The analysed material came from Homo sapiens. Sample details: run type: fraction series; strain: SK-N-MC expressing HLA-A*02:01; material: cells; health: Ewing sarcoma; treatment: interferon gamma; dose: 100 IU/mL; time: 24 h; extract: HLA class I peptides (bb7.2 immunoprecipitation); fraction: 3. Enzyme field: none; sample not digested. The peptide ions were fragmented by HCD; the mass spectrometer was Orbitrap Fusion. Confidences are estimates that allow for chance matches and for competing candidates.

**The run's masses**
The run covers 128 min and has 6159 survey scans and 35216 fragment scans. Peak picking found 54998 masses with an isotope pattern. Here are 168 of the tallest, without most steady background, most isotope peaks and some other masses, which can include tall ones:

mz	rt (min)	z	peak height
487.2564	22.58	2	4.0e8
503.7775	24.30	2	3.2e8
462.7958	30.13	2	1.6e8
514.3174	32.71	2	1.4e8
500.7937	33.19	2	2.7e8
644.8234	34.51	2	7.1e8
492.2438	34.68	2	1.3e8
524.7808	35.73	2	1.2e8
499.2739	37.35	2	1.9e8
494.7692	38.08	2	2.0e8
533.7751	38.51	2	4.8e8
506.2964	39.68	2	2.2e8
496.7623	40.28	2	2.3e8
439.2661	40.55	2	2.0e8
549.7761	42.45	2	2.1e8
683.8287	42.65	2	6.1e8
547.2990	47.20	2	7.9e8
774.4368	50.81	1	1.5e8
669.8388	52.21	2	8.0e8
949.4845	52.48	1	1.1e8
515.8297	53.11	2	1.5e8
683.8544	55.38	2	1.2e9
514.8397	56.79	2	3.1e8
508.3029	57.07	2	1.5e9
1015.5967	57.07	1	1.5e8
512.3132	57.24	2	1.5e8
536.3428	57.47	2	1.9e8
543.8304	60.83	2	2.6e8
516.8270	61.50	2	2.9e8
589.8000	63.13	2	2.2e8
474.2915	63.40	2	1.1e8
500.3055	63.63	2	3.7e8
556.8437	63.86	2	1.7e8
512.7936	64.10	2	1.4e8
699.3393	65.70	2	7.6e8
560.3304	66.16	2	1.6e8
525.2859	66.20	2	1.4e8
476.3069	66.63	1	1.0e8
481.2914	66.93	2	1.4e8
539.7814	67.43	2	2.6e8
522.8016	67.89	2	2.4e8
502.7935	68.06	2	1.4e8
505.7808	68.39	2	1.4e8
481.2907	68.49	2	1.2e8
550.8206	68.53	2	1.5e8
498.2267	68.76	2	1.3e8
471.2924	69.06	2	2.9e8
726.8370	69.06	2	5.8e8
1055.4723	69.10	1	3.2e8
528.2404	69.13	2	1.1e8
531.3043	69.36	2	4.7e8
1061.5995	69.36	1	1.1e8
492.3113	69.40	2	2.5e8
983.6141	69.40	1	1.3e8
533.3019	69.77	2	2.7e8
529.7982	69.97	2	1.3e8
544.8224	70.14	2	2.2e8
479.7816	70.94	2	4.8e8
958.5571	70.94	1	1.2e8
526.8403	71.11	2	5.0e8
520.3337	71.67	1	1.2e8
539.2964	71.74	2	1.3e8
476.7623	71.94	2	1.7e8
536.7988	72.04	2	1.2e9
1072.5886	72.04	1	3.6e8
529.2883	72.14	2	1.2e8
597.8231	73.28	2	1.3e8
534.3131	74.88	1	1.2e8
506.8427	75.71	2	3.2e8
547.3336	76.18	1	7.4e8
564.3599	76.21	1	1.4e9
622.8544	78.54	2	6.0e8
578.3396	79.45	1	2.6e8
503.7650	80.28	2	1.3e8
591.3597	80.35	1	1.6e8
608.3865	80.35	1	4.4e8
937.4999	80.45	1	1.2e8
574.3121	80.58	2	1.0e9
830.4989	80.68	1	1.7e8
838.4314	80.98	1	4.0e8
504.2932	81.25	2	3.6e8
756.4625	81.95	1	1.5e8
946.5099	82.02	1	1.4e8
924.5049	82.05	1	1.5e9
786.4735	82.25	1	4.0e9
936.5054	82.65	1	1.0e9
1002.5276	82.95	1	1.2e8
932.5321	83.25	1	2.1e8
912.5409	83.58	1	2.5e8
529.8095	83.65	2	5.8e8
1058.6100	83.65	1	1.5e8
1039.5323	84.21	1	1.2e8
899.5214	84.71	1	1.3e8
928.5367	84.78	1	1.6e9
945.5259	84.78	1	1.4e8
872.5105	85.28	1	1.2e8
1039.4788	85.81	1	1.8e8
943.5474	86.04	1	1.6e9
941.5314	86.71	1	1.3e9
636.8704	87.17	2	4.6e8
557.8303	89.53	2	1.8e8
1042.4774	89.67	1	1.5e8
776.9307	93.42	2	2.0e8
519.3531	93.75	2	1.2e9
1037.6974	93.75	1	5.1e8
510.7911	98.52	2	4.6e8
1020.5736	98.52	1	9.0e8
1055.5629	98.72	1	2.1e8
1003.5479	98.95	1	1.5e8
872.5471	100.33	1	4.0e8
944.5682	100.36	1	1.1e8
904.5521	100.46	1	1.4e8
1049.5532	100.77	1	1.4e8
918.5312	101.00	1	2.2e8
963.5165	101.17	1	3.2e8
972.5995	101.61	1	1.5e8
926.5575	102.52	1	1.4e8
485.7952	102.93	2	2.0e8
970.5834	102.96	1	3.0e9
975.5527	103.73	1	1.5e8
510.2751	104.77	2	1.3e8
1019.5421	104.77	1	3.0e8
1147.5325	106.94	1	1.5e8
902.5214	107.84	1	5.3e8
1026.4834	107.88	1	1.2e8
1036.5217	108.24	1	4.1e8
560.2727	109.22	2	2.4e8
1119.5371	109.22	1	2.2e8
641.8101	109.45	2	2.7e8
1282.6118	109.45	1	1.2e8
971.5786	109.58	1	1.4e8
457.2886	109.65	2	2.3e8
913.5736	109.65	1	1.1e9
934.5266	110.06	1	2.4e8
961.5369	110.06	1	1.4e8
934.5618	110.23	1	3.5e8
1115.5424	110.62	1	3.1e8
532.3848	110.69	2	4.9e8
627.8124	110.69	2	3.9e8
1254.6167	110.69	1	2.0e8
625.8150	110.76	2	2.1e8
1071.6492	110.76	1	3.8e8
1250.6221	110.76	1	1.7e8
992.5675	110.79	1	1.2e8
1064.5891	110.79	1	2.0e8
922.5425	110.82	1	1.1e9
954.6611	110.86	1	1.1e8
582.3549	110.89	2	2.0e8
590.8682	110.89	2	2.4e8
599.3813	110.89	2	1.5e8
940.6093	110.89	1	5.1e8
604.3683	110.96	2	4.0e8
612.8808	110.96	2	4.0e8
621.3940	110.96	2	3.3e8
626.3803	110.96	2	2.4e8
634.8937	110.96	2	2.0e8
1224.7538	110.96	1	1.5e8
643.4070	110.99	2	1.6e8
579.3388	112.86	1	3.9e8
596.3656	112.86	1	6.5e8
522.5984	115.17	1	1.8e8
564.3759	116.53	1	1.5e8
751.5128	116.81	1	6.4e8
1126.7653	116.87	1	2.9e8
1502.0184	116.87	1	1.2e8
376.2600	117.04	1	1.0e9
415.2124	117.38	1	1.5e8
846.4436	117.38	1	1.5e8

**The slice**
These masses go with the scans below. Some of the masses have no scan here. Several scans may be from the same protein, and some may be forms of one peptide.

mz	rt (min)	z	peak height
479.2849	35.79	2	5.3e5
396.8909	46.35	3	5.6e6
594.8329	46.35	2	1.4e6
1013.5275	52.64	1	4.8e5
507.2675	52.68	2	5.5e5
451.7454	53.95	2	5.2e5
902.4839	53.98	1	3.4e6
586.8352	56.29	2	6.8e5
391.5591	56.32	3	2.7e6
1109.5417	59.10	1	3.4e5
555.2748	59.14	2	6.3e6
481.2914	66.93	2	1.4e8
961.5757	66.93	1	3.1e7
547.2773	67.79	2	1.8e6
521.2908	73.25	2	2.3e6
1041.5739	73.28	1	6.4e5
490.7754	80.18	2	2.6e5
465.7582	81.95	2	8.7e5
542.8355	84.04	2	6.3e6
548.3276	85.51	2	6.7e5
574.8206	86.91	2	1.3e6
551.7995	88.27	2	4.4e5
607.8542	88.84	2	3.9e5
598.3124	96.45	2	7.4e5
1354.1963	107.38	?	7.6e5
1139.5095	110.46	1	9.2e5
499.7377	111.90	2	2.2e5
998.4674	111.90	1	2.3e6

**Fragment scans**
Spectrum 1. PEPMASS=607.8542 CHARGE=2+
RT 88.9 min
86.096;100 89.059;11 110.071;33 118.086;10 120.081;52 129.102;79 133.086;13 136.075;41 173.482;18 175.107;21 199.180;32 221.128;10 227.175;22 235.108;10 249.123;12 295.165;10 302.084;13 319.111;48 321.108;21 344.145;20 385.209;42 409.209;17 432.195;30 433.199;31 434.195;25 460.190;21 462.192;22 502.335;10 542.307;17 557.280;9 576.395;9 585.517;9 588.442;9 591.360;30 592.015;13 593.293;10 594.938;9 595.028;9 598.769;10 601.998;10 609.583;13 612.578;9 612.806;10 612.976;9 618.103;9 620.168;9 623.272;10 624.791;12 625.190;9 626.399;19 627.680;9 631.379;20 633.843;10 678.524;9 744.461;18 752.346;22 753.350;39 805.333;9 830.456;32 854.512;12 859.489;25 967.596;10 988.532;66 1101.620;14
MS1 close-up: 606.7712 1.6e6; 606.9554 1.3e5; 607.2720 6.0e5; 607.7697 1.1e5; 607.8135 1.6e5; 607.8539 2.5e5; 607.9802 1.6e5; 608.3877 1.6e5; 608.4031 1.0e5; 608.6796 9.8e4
Suggested sequence: ILEDLETLRL
Match confidence: 99%
Protein: Coatomer subunit delta (ARCN1, P48444)
Explained peaks: 86.096 = immonium L/I | 199.180 = a2 | 227.175 = b2 | 502.335 = y4 | 542.307 = b9²⁺ | 631.379 = y5 | 744.461 = y6 | 859.489 = y7 | 988.532 = y8 | 1101.620 = y9

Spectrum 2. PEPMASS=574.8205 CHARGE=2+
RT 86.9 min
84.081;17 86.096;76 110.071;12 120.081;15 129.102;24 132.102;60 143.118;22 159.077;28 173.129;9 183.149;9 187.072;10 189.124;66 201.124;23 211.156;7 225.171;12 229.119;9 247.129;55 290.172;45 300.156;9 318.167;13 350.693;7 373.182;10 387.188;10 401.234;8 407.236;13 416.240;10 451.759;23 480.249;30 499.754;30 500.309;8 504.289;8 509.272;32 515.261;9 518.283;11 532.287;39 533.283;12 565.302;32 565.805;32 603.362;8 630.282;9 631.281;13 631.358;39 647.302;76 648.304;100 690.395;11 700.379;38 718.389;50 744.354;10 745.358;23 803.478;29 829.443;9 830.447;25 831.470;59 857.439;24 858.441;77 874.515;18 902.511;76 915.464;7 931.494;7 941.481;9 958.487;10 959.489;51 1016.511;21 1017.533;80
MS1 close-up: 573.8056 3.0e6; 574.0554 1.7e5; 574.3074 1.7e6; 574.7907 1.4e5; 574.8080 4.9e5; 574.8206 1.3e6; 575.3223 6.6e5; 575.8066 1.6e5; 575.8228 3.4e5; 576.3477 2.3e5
Suggested sequence: RVFEVSLADL
Match confidence: 99%
Protein: Small ribosomal subunit protein eS1 (RPS3A, P61247)
Explained peaks: 86.096 = immonium L/I | 120.081 = immonium F | 132.102 = y1 | 159.077 = internal AD-CO | 173.129 = internal SL-CO | 187.072 = internal AD | 201.124 = internal SL | 229.119 = y2-H2O | 247.129 = y2 | 300.156 = y3-H2O | 318.167 = y3 | 350.693 = b6-H2O²⁺ | 387.188 = internal SLAD | 407.236 = b7-H2O²⁺ | 416.240 = b7²⁺ | 451.759 = b8²⁺ | 509.272 = b9²⁺ | 515.261 = b4-NH3 | 518.283 = y5 | 532.287 = b4 | 603.362 = a5 | 631.358 = b5 | 690.395 = a6 | 700.379 = b6-H2O | 718.389 = b6 | 803.478 = a7 | 831.470 = b7 | 874.515 = a8 | 902.511 = b8 | 1017.533 = b9

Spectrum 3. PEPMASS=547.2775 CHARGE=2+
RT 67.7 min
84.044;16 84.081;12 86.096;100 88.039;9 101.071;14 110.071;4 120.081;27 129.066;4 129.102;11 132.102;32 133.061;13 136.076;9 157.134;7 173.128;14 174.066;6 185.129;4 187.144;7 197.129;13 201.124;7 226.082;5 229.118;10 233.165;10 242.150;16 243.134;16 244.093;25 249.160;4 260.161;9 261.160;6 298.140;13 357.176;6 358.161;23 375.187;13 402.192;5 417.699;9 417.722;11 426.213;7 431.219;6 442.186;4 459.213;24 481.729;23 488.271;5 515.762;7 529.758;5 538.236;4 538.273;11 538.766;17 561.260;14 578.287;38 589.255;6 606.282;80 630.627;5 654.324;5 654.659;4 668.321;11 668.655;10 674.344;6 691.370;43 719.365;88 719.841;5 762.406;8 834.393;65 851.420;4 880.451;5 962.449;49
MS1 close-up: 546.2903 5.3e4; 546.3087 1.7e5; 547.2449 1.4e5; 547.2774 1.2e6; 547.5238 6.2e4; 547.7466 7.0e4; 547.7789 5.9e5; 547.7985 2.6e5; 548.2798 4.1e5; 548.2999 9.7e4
Suggested sequence: RMNGFIDQI
Match confidence: 99%
Protein: COP9 signalosome complex subunit 4 (COPS4, Q9BT78)
Explained peaks: 84.044 = immonium Q-NH3 | 86.096 = immonium L/I | 88.039 = immonium D | 101.071 = immonium Q | 120.081 = immonium F | 132.102 = y1 | 201.124 = internal ID-CO | 229.118 = internal ID | 233.165 = internal FI-CO | 242.150 = y2-H2O | 243.134 = y2-NH3 | 244.093 = internal DQ | 260.161 = y2 | 261.160 = internal FI | 357.176 = y3-H2O | 358.161 = y3-NH3 | 375.187 = y3 | 402.192 = b3 | 417.699 = b7²⁺ | 431.219 = a4 | 442.186 = b4-NH3 | 459.213 = b4 | 481.729 = b8²⁺ | 488.271 = y4 | 538.273 = precursor-H2O²⁺ | 538.766 = precursor-NH3²⁺ | 578.287 = a5 | 589.255 = b5-NH3 | 606.282 = b5 | 674.344 = y6-H2O | 691.370 = a6 | 719.365 = b6 | 834.393 = b7 | 962.449 = b8

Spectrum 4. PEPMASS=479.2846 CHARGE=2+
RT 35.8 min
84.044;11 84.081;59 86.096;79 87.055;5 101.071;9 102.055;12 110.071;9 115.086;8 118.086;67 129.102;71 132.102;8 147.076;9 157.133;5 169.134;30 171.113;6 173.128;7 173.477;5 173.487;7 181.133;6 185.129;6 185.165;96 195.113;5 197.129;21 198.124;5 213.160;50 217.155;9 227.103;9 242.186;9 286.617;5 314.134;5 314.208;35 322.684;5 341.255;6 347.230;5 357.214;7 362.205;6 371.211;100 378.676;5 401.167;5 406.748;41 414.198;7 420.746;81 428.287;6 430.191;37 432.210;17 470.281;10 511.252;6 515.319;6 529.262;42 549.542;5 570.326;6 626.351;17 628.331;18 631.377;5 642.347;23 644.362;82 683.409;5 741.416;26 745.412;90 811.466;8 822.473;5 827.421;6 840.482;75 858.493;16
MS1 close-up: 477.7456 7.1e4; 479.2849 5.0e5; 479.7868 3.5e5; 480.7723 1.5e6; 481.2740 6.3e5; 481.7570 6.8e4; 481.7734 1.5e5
Suggested sequence: VLKSSEPVV
Match confidence: 99%
Protein: Protein SON (SON, P18583)
Explained peaks: 84.044 = immonium E-H2O | 84.081 = immonium K-NH3 | 86.096 = immonium L/I | 102.055 = immonium E | 118.086 = y1 | 169.134 = internal PV-CO | 185.165 = a2 | 197.129 = internal PV | 213.160 = b2 | 217.155 = y2 | 227.103 = internal EP | 242.186 = internal LK | 314.134 = internal SEP | 314.208 = y3 | 322.684 = b6²⁺ | 341.255 = b3 | 362.205 = b7-H2O²⁺ | 371.211 = b7²⁺ | 401.167 = internal SSEP | 420.746 = b8²⁺ | 428.287 = b4 | 432.210 = internal KSSE | 470.281 = precursor-H2O²⁺ | 515.319 = b5 | 626.351 = b6-H2O | 644.362 = b6 | 741.416 = b7 | 745.412 = y7 | 822.473 = b8-H2O | 840.482 = b8 | 858.493 = y8

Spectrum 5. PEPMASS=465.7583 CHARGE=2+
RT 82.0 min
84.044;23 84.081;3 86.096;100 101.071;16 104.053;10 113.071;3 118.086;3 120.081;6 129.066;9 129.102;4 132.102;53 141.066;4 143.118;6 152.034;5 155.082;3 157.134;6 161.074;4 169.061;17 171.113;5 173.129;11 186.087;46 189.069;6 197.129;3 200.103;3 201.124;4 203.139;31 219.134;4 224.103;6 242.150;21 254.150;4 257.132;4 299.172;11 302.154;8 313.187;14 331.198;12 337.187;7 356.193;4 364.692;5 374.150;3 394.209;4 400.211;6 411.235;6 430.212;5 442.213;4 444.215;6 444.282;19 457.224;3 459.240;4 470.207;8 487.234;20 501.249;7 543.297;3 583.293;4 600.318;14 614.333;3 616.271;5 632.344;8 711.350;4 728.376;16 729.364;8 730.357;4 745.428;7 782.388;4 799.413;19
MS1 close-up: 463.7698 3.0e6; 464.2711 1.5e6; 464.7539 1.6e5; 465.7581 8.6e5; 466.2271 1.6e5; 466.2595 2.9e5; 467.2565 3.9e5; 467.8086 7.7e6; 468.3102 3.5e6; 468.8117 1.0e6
Suggested sequence: GQIGMIQAL
Match confidence: 99%
Protein: Sodium/potassium-transporting ATPase subunit alpha-1 (ATP1A1, P05023) (or a close relative)
Explained peaks: 84.044 = immonium Q-NH3 | 86.096 = immonium L/I | 101.071 = immonium Q | 104.053 = immonium M | 132.102 = y1 | 143.118 = internal IG-CO | 161.074 = internal GM-CO | 169.061 = b2-NH3 | 171.113 = internal IG | 186.087 = b2 | 189.069 = internal GM | 200.103 = internal QA | 203.139 = y2 | 242.150 = internal QI | 299.172 = b3 | 302.154 = internal IGM | 313.187 = y3-H2O | 331.198 = y3 | 356.193 = b4 | 430.212 = internal QIGM | 444.282 = y4 | 459.240 = a5 | 470.207 = b5-NH3 | 487.234 = b5 | 583.293 = b6-NH3 | 600.318 = b6 | 632.344 = y6 | 711.350 = b7-NH3 | 728.376 = b7 | 745.428 = y7 | 782.388 = b8-NH3 | 799.413 = b8

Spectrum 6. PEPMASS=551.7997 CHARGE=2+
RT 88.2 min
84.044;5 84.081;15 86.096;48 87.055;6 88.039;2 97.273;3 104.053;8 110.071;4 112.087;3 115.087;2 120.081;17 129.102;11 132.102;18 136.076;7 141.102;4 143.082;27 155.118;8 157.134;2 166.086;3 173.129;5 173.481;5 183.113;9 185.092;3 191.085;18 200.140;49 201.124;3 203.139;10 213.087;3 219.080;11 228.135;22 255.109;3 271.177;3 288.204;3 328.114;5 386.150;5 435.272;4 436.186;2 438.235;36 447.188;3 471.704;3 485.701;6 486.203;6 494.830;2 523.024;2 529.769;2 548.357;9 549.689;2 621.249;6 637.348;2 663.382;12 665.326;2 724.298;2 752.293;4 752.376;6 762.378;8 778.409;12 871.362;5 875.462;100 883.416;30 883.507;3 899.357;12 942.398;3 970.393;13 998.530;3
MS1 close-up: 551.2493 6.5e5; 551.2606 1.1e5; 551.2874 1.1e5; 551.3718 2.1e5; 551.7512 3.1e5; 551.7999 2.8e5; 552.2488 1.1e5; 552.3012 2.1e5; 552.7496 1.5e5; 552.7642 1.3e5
Suggested sequence: NLPDDFLRI
Match confidence: 99%
Protein: CUE domain-containing protein 1 (CUEDC1, Q9NWM3)
Explained peaks: 86.096 = immonium L/I | 87.055 = a1 | 88.039 = immonium D | 112.087 = immonium R-NH3 | 120.081 = immonium F | 132.102 = y1 | 185.092 = internal PD-CO | 200.140 = a2 | 213.087 = internal PD | 228.135 = b2 | 271.177 = y2-NH3 | 288.204 = y2 | 328.114 = internal PDD | 438.235 = y7²⁺ | 548.357 = y4 | 663.382 = y5 | 778.409 = y6 | 875.462 = y7
Another precursor seems to contribute: SMMDRMFAL (2+), giving 203.139 = y2 | 219.080 = b2 | 621.249 = b5 | 637.348 = y5 | 752.293 = b6 | 752.376 = y6 | 883.416 = y7 | 899.357 = b7 | 970.393 = b8

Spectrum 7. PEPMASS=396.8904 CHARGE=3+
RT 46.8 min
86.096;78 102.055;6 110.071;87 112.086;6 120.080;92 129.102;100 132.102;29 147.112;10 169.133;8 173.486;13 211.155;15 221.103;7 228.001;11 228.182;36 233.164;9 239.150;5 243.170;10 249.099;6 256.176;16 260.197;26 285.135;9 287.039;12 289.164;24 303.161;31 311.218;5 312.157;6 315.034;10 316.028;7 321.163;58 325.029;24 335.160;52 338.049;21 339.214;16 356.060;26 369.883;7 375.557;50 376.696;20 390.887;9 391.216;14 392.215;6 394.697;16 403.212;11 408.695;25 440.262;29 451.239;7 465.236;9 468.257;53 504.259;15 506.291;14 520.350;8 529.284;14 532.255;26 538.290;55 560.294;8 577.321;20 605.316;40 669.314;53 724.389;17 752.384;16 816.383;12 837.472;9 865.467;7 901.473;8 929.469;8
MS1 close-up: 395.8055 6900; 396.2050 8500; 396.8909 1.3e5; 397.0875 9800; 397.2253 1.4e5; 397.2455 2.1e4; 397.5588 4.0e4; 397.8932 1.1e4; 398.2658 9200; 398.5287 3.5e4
Suggested sequence: RVM[+15.9949]EHFIKL
Match confidence: 99%
Protein: Endoplasmic reticulum chaperone BiP (HSPA5, P11021)
Explained peaks: 86.096 = immonium L/I | 102.055 = immonium E | 110.071 = immonium H | 112.086 = immonium R-NH3 | 120.080 = b2-NH3²⁺ | 132.102 = y1 | 228.182 = a2 | 239.150 = b2-NH3 | 243.170 = y2-NH3 | 256.176 = b2 | 260.197 = y2 | 285.135 = internal HF | 335.160 = b5²⁺ | 339.214 = b3-CH4SO | 375.557 = precursor-CH4SO³⁺ | 390.887 = precursor-H2O³⁺ | 391.216 = precursor-NH3³⁺ | 403.212 = b3 | 408.695 = b6²⁺ | 465.236 = b7²⁺ | 468.257 = b4-CH4SO | 504.259 = a4 | 520.350 = y4 | 529.284 = b8²⁺ | 532.255 = b4 | 605.316 = b5-CH4SO | 669.314 = b5 | 752.384 = b6-CH4SO | 816.383 = b6 | 865.467 = b7-CH4SO | 901.473 = a7 | 929.469 = b7

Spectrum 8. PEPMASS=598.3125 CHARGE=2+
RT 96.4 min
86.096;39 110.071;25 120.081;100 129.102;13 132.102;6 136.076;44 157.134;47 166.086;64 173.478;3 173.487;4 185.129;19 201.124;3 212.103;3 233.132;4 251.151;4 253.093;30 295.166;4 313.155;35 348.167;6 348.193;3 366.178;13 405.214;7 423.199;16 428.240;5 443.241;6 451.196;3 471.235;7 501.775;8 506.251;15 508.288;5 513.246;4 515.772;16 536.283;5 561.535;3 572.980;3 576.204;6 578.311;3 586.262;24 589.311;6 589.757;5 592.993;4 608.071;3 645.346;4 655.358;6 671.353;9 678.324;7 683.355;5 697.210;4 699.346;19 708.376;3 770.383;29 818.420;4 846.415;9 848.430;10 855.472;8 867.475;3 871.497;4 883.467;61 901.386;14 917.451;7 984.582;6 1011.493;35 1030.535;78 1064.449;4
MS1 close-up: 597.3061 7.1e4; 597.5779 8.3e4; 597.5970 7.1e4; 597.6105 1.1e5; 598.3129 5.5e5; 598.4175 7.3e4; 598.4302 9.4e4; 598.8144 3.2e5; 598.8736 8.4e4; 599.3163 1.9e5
Suggested sequence: ALYGIHDIFF
Match confidence: 99%
Protein: Centriolar coiled-coil protein of 110 kDa (CCP110, O43303)
Explained peaks: 86.096 = immonium L/I | 110.071 = immonium H | 120.081 = immonium F | 136.076 = immonium Y | 157.134 = a2 | 166.086 = y1 | 185.129 = b2 | 251.151 = internal IH | 253.093 = internal HD | 313.155 = y2 | 348.193 = b3 | 366.178 = internal IHD | 405.214 = b4 | 423.199 = internal GIHD | 471.235 = internal YGIH | 506.251 = y8²⁺ | 513.246 = internal HDIF | 515.772 = b9²⁺ | 589.311 = precursor-H2O²⁺ | 655.358 = b6 | 678.324 = y5 | 770.383 = b7 | 848.430 = y7 | 855.472 = a8 | 883.467 = b8 | 1011.493 = y8 | 1030.535 = b9

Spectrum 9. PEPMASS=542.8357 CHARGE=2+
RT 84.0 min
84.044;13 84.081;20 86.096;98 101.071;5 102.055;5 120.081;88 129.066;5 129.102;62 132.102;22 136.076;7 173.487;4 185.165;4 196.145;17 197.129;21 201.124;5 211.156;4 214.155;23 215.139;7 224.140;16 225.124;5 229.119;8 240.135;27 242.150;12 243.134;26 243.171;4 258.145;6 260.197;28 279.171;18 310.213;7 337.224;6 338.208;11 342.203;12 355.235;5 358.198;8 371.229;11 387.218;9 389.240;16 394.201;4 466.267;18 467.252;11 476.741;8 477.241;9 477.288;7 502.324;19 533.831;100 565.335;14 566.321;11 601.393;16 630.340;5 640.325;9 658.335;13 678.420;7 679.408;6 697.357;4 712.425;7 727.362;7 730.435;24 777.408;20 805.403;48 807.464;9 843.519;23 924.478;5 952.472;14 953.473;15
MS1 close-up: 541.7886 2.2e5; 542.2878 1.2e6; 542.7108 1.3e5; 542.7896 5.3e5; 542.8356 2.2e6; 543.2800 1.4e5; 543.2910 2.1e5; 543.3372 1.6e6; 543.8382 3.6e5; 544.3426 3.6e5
Suggested sequence: QLIEVIEKL
Match confidence: 99%
Protein: AP-3 complex subunit beta-2 (AP3B2, Q13367)
Explained peaks: 84.044 = immonium E-H2O | 84.081 = immonium K-NH3 | 86.096 = immonium L/I | 101.071 = a1 | 102.055 = immonium E | 132.102 = y1 | 201.124 = internal EV-CO | 214.155 = a2 | 215.139 = internal IE-CO | 224.140 = b2-H2O | 225.124 = b2-NH3 | 229.119 = internal EV | 240.135 = internal EK-H2O | 242.150 = b2 | 243.134 = internal IE | 243.171 = y2-NH3 | 258.145 = internal EK | 260.197 = y2 | 337.224 = b3-H2O | 338.208 = b3-NH3 | 342.203 = internal IEV | 355.235 = b3 | 371.229 = y3-H2O | 389.240 = y3 | 466.267 = b4-H2O | 467.252 = b4-NH3 | 477.288 = b8²⁺ | 502.324 = y4 | 533.831 = precursor-H2O²⁺ | 565.335 = b5-H2O | 566.321 = b5-NH3 | 601.393 = y5 | 678.420 = b6-H2O | 679.408 = b6-NH3 | 712.425 = y6-H2O | 730.435 = y6 | 807.464 = b7-H2O | 843.519 = y7
Another precursor seems to contribute: RVMPSSFFL (2+), giving 279.171 = y2 | 387.218 = b3 | 658.335 = b6 | 697.357 = y6 | 805.403 = b7 | 952.472 = b8

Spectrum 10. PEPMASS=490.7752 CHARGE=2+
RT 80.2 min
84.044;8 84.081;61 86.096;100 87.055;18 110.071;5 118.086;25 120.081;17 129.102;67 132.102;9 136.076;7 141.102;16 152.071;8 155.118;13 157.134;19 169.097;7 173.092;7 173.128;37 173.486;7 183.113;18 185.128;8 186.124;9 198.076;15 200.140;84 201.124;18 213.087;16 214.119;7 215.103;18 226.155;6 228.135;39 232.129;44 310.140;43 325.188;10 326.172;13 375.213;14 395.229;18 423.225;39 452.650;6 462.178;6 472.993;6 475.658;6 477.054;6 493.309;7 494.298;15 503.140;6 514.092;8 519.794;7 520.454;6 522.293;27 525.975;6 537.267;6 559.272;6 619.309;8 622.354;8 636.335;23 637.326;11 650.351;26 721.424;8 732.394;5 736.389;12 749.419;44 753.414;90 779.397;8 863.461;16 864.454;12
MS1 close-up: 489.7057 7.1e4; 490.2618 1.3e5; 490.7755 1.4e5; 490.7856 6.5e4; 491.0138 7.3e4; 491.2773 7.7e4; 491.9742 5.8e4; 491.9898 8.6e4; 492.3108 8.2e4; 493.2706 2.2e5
Suggested sequence: NLPPDLVNV
Match confidence: 99%
Protein: Kelch-like protein 42 (KLHL42, Q9P2K6)
Explained peaks: 86.096 = immonium L/I | 87.055 = a1 | 118.086 = y1 | 200.140 = a2 | 213.087 = internal PD | 214.119 = y2-H2O | 215.103 = y2-NH3 | 228.135 = b2 | 232.129 = y2 | 310.140 = internal PPD | 325.188 = b3 | 326.172 = internal PDL | 423.225 = internal LPPD | 522.293 = internal PPDLV | 537.267 = b5 | 622.354 = a6 | 636.335 = internal PPDLVN | 650.351 = b6 | 721.424 = a7 | 732.394 = b7-NH3 | 736.389 = y7-NH3 | 749.419 = b7 | 753.414 = y7 | 863.461 = b8

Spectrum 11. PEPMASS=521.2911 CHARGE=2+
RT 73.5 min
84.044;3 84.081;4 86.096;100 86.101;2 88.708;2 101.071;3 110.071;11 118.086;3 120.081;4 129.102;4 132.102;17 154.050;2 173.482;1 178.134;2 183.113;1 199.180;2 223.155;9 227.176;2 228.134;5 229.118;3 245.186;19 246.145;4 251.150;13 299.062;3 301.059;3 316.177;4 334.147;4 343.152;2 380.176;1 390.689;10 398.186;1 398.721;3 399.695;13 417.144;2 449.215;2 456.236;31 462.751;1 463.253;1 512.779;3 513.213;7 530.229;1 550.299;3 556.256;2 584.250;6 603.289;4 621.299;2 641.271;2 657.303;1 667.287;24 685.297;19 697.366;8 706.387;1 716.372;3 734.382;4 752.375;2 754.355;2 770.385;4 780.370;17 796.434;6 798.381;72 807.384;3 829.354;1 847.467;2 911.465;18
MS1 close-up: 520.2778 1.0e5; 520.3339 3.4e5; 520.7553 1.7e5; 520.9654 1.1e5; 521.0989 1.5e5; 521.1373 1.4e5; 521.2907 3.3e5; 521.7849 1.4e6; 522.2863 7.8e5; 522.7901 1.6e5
Suggested sequence: HLVAEFVQV
Match confidence: 99%
Protein: CCAAT/enhancer-binding protein zeta (CEBPZ, Q03701)
Explained peaks: 84.044 = immonium E-H2O | 86.096 = immonium L/I | 101.071 = immonium Q | 110.071 = immonium H | 118.086 = y1 | 120.081 = immonium F | 223.155 = a2 | 228.134 = y2-H2O | 229.118 = y2-NH3 | 246.145 = y2 | 251.150 = b2 | 398.721 = b7²⁺ | 462.751 = b8²⁺ | 463.253 = b8²⁺ 13C | 512.779 = precursor-NH3²⁺ | 550.299 = b5 | 697.366 = b6 | 796.434 = b7

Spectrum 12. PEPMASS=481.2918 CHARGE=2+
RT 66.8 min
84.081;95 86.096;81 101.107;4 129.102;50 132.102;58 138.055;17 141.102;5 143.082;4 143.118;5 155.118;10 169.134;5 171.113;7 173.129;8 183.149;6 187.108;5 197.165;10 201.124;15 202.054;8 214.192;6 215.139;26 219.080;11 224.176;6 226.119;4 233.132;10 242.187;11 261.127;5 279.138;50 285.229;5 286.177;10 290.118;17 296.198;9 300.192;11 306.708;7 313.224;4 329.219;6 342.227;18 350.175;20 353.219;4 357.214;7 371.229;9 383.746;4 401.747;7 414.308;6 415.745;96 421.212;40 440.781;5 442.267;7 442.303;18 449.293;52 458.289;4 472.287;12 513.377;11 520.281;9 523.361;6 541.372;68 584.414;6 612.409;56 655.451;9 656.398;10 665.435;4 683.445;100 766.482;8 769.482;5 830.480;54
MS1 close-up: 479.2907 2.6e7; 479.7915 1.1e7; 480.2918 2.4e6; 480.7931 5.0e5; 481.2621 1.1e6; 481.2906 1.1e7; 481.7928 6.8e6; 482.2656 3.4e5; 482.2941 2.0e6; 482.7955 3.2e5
Suggested sequence: KLSLVAAM[+15.9949]L
Match confidence: 99%
Protein: Endoplasmic reticulum chaperone BiP (HSPA5, P11021)
Explained peaks: 84.081 = immonium K-NH3 | 86.096 = immonium L/I | 101.107 = a1 | 132.102 = y1 | 143.082 = internal AA | 143.118 = internal VA-CO | 171.113 = internal VA | 173.129 = internal LS-CO | 201.124 = internal LS | 214.192 = a2 | 215.139 = y2-CH4SO | 219.080 = internal AM[+15.9949] | 224.176 = b2-H2O | 242.187 = b2 | 261.127 = y2-H2O | 279.138 = y2 | 286.177 = y3-CH4SO | 290.118 = internal AAM[+15.9949] | 300.192 = internal SLV | 306.708 = b6²⁺ | 329.219 = b3 | 342.227 = b7²⁺ | 350.175 = y3 | 357.214 = y4-CH4SO | 371.229 = internal SLVA | 414.308 = a4 | 415.745 = b8²⁺ | 421.212 = y4 | 442.303 = b4 | 449.293 = precursor-CH4SO²⁺ | 472.287 = precursor-H2O²⁺ | 513.377 = a5 | 520.281 = y5 | 523.361 = b5-H2O | 541.372 = b5 | 584.414 = a6 | 612.409 = b6 | 655.451 = a7 | 656.398 = y7-CH4SO | 665.435 = b7-H2O | 683.445 = b7 | 766.482 = b8-CH4SO | 769.482 = y8-CH4SO | 830.480 = b8

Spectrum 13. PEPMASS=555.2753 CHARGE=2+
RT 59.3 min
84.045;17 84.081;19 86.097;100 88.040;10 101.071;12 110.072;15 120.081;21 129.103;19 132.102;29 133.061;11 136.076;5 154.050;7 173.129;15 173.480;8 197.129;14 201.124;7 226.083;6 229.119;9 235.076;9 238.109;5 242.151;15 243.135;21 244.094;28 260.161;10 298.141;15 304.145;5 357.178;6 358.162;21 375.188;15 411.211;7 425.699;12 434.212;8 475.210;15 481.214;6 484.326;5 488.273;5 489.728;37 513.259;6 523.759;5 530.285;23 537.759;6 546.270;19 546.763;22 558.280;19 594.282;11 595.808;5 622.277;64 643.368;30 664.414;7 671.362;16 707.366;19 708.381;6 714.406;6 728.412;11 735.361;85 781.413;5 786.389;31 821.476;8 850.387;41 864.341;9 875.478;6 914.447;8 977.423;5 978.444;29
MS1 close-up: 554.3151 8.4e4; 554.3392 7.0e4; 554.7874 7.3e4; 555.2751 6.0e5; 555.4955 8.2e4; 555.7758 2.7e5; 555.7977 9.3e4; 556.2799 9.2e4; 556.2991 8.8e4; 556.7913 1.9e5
Relative to scan 3, this peptide measures about 16.00 Da heavier. Recurring here: scan 3's y1, y2, y3 and y4. Shifted by that mass, divided by the ion's charge: scan 3's b4 to 475.210, b5 to 622.277, b6 to 735.361, b7 to 850.387, b7²⁺ to 425.699.
Suggested sequence: RM[+15.9949]NGFIDQI
Match confidence: 99%
Protein: COP9 signalosome complex subunit 4 (COPS4, Q9BT78)
Explained peaks: 84.045 = immonium Q-NH3 | 86.097 = immonium L/I | 88.040 = immonium D | 101.071 = immonium Q | 120.081 = immonium F | 132.102 = y1 | 201.124 = internal ID-CO | 229.119 = internal ID | 238.109 = b4²⁺ | 242.151 = y2-H2O | 243.135 = y2-NH3 | 244.094 = internal DQ | 260.161 = y2 | 304.145 = b2 | 357.178 = y3-H2O | 358.162 = y3-NH3 | 375.188 = y3 | 411.211 = b4-CH4SO | 425.699 = b7²⁺ | 475.210 = b4 | 481.214 = b8-NH3²⁺ | 488.273 = y4 | 489.728 = b8²⁺ | 546.270 = precursor-H2O²⁺ | 546.763 = precursor-NH3²⁺ | 558.280 = b5-CH4SO | 594.282 = a5 | 622.277 = b5 | 671.362 = b6-CH4SO | 707.366 = a6 | 735.361 = b6 | 786.389 = b7-CH4SO | 850.387 = b7 | 914.447 = b8-CH4SO | 978.444 = b8

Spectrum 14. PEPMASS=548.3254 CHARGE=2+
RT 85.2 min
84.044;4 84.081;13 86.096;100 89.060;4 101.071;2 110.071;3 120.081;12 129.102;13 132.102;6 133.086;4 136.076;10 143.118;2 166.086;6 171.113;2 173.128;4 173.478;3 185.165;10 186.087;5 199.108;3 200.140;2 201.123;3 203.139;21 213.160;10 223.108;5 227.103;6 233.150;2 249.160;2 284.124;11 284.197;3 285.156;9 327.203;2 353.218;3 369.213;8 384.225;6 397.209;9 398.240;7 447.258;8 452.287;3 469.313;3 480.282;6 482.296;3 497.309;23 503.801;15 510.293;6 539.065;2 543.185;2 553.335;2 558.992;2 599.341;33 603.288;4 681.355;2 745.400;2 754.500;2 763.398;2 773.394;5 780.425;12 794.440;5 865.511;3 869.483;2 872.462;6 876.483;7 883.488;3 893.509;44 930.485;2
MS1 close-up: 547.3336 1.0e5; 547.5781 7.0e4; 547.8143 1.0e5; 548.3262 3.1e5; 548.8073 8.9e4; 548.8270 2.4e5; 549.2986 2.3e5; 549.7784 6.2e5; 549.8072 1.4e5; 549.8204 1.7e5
Suggested sequence: IVANVPEGLLA
Match confidence: 99%
Protein: Sodium/potassium-transporting ATPase subunit alpha-1 (ATP1A1, P05023) (or a close relative)
Explained peaks: 84.044 = immonium E-H2O | 86.096 = immonium L/I | 143.118 = internal VA-CO | 171.113 = internal VA | 185.165 = a2 | 186.087 = internal AN | 199.108 = internal PE-CO | 203.139 = y2 | 213.160 = b2 | 227.103 = internal PE | 284.124 = internal PEG | 284.197 = b3 | 285.156 = internal VAN | 384.225 = internal VANV | 397.209 = internal PEGL | 398.240 = b4 | 469.313 = a5 | 480.282 = b5-NH3 | 497.309 = b5 | 510.293 = internal PEGLL | 599.341 = y6 | 763.398 = b8-NH3 | 780.425 = b8 | 794.440 = y8-H2O | 865.511 = a9 | 876.483 = b9-NH3 | 883.488 = y9 | 893.509 = b9

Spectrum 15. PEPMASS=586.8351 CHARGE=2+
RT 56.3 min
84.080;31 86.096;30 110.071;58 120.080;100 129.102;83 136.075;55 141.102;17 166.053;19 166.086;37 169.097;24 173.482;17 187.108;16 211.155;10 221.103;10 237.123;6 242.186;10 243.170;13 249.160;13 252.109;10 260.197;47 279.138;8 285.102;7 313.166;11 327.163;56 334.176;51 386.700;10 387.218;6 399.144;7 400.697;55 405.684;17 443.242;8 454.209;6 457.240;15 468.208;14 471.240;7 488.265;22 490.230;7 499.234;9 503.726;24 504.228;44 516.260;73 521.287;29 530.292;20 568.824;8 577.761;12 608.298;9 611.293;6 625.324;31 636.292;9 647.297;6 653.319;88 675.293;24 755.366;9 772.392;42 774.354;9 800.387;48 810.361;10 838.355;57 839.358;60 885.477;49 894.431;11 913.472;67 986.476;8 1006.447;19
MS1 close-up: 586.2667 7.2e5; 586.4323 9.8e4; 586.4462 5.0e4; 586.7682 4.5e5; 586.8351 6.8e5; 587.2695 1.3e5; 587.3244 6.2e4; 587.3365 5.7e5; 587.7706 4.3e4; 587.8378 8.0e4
Relative to scan 7, the neutral mass is about 15.99 Da lighter. Recurring here: that scan's y2. Shifted by that mass, divided by the ion's charge: that scan's b3 to 387.218, b4 to 516.260, b5 to 653.319, b5²⁺ to 327.163, b6 to 800.387.
Suggested sequence: RVMEHFIKL
Match confidence: 99%
Protein: Endoplasmic reticulum chaperone BiP (HSPA5, P11021)
Explained peaks: 84.080 = immonium K-NH3 | 86.096 = immonium L/I | 110.071 = immonium H | 120.080 = immonium F | 242.186 = y2-H2O | 243.170 = y2-NH3 | 260.197 = y2 | 327.163 = b5²⁺ | 387.218 = b3 | 400.697 = b6²⁺ | 457.240 = b7²⁺ | 488.265 = a4 | 499.234 = b4-NH3 | 516.260 = b4 | 521.287 = b8²⁺ | 625.324 = a5 | 636.292 = b5-NH3 | 653.319 = b5 | 772.392 = a6 | 800.387 = b6 | 885.477 = a7 | 913.472 = b7
Another precursor seems to contribute: YLM[+15.9949]HNYPAF (2+), giving 166.086 = y1 | 237.123 = y2 | 334.176 = y3 | 675.293 = b5 | 838.355 = b6 | 1006.447 = b8

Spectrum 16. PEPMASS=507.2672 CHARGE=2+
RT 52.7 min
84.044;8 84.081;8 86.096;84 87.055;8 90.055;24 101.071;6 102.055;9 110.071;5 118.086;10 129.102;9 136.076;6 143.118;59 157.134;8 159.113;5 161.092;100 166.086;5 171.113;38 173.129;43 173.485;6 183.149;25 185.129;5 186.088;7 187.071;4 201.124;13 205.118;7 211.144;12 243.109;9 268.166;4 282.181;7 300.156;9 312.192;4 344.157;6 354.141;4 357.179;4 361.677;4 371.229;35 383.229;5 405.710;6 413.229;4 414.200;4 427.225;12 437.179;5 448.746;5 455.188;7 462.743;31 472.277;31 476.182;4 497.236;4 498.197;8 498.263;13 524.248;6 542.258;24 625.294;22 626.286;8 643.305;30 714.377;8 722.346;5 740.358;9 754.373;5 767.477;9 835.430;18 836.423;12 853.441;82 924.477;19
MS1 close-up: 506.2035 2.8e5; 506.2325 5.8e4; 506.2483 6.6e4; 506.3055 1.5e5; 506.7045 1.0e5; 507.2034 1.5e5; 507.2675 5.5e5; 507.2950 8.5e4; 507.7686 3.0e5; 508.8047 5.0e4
Suggested sequence: GLEGGQTPIAA
Match confidence: 99%
Protein: Sodium/potassium-transporting ATPase subunit alpha-1 (ATP1A1, P05023)
Explained peaks: 84.044 = immonium E-H2O | 86.096 = immonium L/I | 90.055 = y1 | 101.071 = immonium Q | 102.055 = immonium E | 143.118 = a2 | 157.134 = internal IA-CO | 161.092 = y2 | 171.113 = b2 | 183.149 = internal PI-CO | 185.129 = internal IA | 186.088 = internal GQ | 187.071 = internal EG | 211.144 = internal PI | 243.109 = internal GGQ | 282.181 = internal PIA | 300.156 = b3 | 312.192 = internal TPI | 344.157 = internal GGQT | 357.179 = b4 | 371.229 = y4 | 383.229 = internal TPIA | 414.200 = b5 | 472.277 = y5 | 498.263 = precursor-H2O²⁺ | 524.248 = b6-H2O | 542.258 = b6 | 625.294 = b7-H2O | 643.305 = b7 | 714.377 = y8 | 722.346 = b8-H2O | 740.358 = b8 | 835.430 = b9-H2O | 836.423 = b9-NH3 | 853.441 = b9 | 924.477 = b10

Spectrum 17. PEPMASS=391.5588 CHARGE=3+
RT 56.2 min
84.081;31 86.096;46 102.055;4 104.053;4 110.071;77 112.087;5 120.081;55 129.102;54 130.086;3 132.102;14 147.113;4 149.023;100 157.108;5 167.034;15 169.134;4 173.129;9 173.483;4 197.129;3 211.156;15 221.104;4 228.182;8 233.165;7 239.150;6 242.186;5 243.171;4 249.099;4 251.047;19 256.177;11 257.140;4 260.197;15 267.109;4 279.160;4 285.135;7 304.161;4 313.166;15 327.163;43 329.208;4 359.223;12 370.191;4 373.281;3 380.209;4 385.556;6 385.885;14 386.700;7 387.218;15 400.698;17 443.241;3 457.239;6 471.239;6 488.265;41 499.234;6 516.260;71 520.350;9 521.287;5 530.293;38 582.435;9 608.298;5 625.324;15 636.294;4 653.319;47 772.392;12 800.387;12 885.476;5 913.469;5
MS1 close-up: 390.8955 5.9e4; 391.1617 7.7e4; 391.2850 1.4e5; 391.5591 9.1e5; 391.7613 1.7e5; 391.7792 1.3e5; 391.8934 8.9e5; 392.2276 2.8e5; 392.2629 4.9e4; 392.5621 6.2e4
Same neutral mass as scan 15, in a different charge state and at about the same time. The peaks in common include scan 15's b5, b5²⁺, b6, b6²⁺, b7, b7²⁺, b8²⁺ and y2.
Suggested sequence: RVMEHFIKL
Match confidence: 99%
Protein: Endoplasmic reticulum chaperone BiP (HSPA5, P11021)
Explained peaks: 84.081 = immonium K-NH3 | 86.096 = immonium L/I | 102.055 = immonium E | 104.053 = immonium M | 110.071 = immonium H | 112.087 = immonium R-NH3 | 120.081 = b2-NH3²⁺ | 132.102 = y1 | 228.182 = a2 | 239.150 = b2-NH3 | 242.186 = y2-H2O | 243.171 = y2-NH3 | 249.099 = internal EH-H2O | 256.177 = b2 | 257.140 = internal HF-CO | 260.197 = y2 | 267.109 = internal EH | 285.135 = internal HF | 327.163 = b5²⁺ | 329.208 = y5²⁺ | 359.223 = a3 | 370.191 = b3-NH3 | 373.281 = y3 | 385.556 = precursor-H2O³⁺ | 385.885 = precursor-NH3³⁺ | 387.218 = b3 | 400.698 = b6²⁺ | 457.239 = b7²⁺ | 488.265 = a4 | 499.234 = b4-NH3 | 516.260 = b4 | 520.350 = y4 | 521.287 = b8²⁺ | 625.324 = a5 | 636.294 = b5-NH3 | 653.319 = b5 | 772.392 = a6 | 800.387 = b6 | 885.476 = a7 | 913.469 = b7

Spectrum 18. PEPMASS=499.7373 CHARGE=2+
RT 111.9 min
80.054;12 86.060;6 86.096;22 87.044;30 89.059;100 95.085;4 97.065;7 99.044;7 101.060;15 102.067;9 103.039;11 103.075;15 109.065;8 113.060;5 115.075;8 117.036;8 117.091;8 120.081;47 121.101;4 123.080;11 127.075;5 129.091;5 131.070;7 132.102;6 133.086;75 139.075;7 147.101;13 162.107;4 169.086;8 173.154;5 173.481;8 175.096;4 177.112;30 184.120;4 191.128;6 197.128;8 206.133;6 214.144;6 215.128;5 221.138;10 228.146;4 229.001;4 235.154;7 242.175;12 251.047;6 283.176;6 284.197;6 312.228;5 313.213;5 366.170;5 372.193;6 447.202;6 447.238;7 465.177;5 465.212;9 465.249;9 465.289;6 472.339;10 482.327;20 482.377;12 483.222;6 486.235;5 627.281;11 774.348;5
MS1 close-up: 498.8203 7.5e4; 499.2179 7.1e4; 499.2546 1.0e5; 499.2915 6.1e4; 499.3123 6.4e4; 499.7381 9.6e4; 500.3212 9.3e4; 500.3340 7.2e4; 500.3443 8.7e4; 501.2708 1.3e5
Suggested sequence: [-17.0265]-QLFGGFSM[+15.9949]L
Match confidence: 99%
Protein: Sodium/potassium-transporting ATPase subunit alpha-1 (ATP1A1, P05023)
Explained peaks: 86.096 = immonium L/I | 120.081 = immonium F | 132.102 = y1 | 197.128 = a2 | 366.170 = y3 | 372.193 = b3 | 486.235 = b5 | 627.281 = y6 | 774.348 = y7

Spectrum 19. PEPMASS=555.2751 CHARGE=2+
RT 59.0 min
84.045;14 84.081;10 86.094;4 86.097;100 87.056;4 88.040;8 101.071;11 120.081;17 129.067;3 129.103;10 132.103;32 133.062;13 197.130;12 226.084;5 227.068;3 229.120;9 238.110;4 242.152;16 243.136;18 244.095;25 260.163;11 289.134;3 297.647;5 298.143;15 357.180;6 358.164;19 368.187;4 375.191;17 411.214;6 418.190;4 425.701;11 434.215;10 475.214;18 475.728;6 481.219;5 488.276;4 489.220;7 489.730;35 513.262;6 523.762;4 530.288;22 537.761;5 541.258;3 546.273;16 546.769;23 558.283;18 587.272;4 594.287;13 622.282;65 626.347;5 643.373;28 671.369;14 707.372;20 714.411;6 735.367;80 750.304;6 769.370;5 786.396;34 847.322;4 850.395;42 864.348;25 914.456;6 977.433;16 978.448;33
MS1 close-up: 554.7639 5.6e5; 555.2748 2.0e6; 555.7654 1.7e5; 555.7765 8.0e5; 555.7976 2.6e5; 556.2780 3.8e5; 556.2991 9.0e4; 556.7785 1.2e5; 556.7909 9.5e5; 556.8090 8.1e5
The same precursor as scan 13 and at about the same time. Recurring here: that scan's b7, b7²⁺, b8, b8²⁺, y1, y2, y3 and y4.
Suggested sequence: RM[+15.9949]NGFIDQI
Match confidence: 99%
Protein: COP9 signalosome complex subunit 4 (COPS4, Q9BT78)
Explained peaks: 84.045 = immonium Q-NH3 | 86.097 = immonium L/I | 87.056 = immonium N | 88.040 = immonium D | 101.071 = immonium Q | 120.081 = immonium F | 132.103 = y1 | 229.120 = internal ID | 238.110 = b4²⁺ | 242.152 = y2-H2O | 243.136 = y2-NH3 | 244.095 = internal DQ | 260.163 = y2 | 357.180 = y3-H2O | 358.164 = y3-NH3 | 368.187 = b6²⁺ | 375.191 = y3 | 411.214 = b4-CH4SO | 418.190 = b3 | 425.701 = b7²⁺ | 475.214 = b4 | 481.219 = b8-NH3²⁺ | 488.276 = y4 | 489.730 = b8²⁺ | 546.273 = precursor-H2O²⁺ | 546.769 = precursor-NH3²⁺ | 558.283 = b5-CH4SO | 594.287 = a5 | 622.282 = b5 | 671.369 = b6-CH4SO | 707.372 = a6 | 735.367 = b6 | 786.396 = b7-CH4SO | 850.395 = b7 | 914.456 = b8-CH4SO | 978.448 = b8

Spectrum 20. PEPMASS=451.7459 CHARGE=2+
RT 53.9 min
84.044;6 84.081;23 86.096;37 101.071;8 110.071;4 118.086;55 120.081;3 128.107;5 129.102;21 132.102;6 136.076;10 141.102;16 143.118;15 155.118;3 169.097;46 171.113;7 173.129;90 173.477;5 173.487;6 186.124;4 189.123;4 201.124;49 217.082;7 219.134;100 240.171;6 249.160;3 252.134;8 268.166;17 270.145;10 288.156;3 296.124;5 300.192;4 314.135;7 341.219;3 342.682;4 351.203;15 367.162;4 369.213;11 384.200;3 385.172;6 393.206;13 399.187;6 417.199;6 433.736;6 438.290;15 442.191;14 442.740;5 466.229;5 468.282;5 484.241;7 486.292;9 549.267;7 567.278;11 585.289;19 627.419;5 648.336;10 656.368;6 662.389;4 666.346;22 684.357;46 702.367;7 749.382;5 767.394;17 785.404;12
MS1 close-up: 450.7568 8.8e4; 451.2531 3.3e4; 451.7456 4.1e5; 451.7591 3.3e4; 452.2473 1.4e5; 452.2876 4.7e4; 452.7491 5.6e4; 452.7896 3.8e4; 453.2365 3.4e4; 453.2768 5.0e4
Suggested sequence: TVSEPAVTV
Match confidence: 95%
Protein: Protein SON (SON, P18583)
Explained peaks: 84.044 = immonium E-H2O | 118.086 = y1 | 141.102 = internal PA-CO | 143.118 = internal AV-CO | 169.097 = internal PA | 171.113 = internal AV | 173.129 = a2 | 201.124 = b2 | 217.082 = internal SE | 219.134 = y2 | 268.166 = internal PAV | 270.145 = b3-H2O | 288.156 = b3 | 296.124 = internal SEP-H2O | 300.192 = y3-H2O | 314.135 = internal SEP | 369.213 = internal PAVT | 385.172 = internal SEPA | 399.187 = b4-H2O | 417.199 = b4 | 442.740 = precursor-H2O²⁺ | 468.282 = y5-H2O | 486.292 = y5 | 567.278 = b6-H2O | 585.289 = b6 | 666.346 = b7-H2O | 684.357 = b7 | 702.367 = y7 | 767.394 = b8-H2O | 785.404 = b8

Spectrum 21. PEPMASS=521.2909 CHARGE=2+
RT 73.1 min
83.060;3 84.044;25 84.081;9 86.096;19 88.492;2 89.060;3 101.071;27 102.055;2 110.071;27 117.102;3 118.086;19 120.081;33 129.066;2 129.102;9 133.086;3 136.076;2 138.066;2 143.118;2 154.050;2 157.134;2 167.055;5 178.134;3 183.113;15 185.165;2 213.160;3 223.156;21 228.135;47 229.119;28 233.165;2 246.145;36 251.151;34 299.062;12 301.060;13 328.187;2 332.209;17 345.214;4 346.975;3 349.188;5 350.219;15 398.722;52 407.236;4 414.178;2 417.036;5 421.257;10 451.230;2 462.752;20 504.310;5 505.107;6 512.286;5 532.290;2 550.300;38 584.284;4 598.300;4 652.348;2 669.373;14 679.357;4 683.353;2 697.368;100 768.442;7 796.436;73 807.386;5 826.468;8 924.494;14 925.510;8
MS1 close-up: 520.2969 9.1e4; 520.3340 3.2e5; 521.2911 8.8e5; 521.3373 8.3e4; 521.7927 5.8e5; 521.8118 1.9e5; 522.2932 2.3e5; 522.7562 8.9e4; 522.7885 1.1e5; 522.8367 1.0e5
The same precursor as scan 11 and at about the same time. Recurring here: scan 11's b2, b5, b6, b7, b7²⁺, b8²⁺, y1 and y2.
Suggested sequence: HLVAEFVQV
Match confidence: 99%
Protein: CCAAT/enhancer-binding protein zeta (CEBPZ, Q03701)
Explained peaks: 84.044 = immonium E-H2O | 86.096 = immonium L/I | 101.071 = immonium Q | 102.055 = immonium E | 110.071 = immonium H | 118.086 = y1 | 120.081 = immonium F | 185.165 = internal LV-CO | 213.160 = internal LV | 223.156 = a2 | 228.135 = y2-H2O | 229.119 = y2-NH3 | 246.145 = y2 | 251.151 = b2 | 328.187 = y3-NH3 | 332.209 = b3-H2O | 345.214 = y3 | 349.188 = b6²⁺ | 350.219 = b3 | 398.722 = b7²⁺ | 421.257 = b4 | 462.752 = b8²⁺ | 512.286 = precursor-H2O²⁺ | 532.290 = b5-H2O | 550.300 = b5 | 669.373 = a6 | 679.357 = b6-H2O | 697.368 = b6 | 768.442 = a7 | 796.436 = b7 | 924.494 = b8

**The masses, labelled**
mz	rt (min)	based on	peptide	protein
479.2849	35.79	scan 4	VLKSSEPVV	SON
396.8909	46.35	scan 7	RVM[+15.9949]EHFIKL	HSPA5
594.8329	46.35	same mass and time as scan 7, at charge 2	RVM[+15.9949]EHFIKL	HSPA5
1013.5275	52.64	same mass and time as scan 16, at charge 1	GLEGGQTPIAA	ATP1A1
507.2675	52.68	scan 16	GLEGGQTPIAA	ATP1A1
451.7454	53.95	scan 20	TVSEPAVTV	SON
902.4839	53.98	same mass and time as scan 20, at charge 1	TVSEPAVTV	SON
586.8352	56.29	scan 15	RVMEHFIKL	HSPA5
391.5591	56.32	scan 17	RVMEHFIKL	HSPA5
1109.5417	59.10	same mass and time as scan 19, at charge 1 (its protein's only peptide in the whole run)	RM[+15.9949]NGFIDQI	COPS4 (rests on one peptide)
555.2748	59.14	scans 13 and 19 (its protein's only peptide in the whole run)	RM[+15.9949]NGFIDQI	COPS4 (rests on one peptide)
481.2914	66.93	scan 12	KLSLVAAM[+15.9949]L	HSPA5
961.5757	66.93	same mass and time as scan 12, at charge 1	KLSLVAAM[+15.9949]L	HSPA5
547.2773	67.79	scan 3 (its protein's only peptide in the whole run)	RMNGFIDQI	COPS4 (rests on one peptide)
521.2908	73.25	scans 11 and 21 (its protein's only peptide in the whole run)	HLVAEFVQV	CEBPZ (rests on one peptide)
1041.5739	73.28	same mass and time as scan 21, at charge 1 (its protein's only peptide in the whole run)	HLVAEFVQV	CEBPZ (rests on one peptide)
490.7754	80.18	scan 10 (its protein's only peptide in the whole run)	NLPPDLVNV	KLHL42 (rests on one peptide)
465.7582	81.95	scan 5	GQIGMIQAL	ATP1A1 (or a close relative)
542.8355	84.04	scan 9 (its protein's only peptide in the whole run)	QLIEVIEKL	AP3B2 (rests on one peptide)
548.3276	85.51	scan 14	IVANVPEGLLA	ATP1A1 (or a close relative)
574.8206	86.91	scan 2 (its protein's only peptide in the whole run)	RVFEVSLADL	RPS3A (rests on one peptide)
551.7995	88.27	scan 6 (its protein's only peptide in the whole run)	NLPDDFLRI	CUEDC1 (rests on one peptide)
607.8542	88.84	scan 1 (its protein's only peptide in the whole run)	ILEDLETLRL	ARCN1 (rests on one peptide)
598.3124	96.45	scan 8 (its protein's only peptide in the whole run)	ALYGIHDIFF	CCP110 (rests on one peptide)
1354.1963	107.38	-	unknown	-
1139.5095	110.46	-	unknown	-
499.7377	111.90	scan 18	[-17.0265]-QLFGGFSM[+15.9949]L	ATP1A1
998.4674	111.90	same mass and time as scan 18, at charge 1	[-17.0265]-QLFGGFSM[+15.9949]L	ATP1A1

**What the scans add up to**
- Scans 4 and 20: 2 peptides of Protein SON (SON, P18583). These scans cover residues 256-264 and 1446-1454 of its 2426 residues.
- Scans 5, 14, 16 and 18: 4 peptides of Sodium/potassium-transporting ATPase subunit alpha-1 (ATP1A1, P05023). These scans cover residues 95-103, 276-286, 328-338 and 855-863 of its 1023 residues. 2 of the peptides could also come from a close relative.
- Scans 7, 12, 15 and 17: 2 peptides of Endoplasmic reticulum chaperone BiP (HSPA5, P11021). These scans cover residues 2-10 and 261-269 of its 654 residues.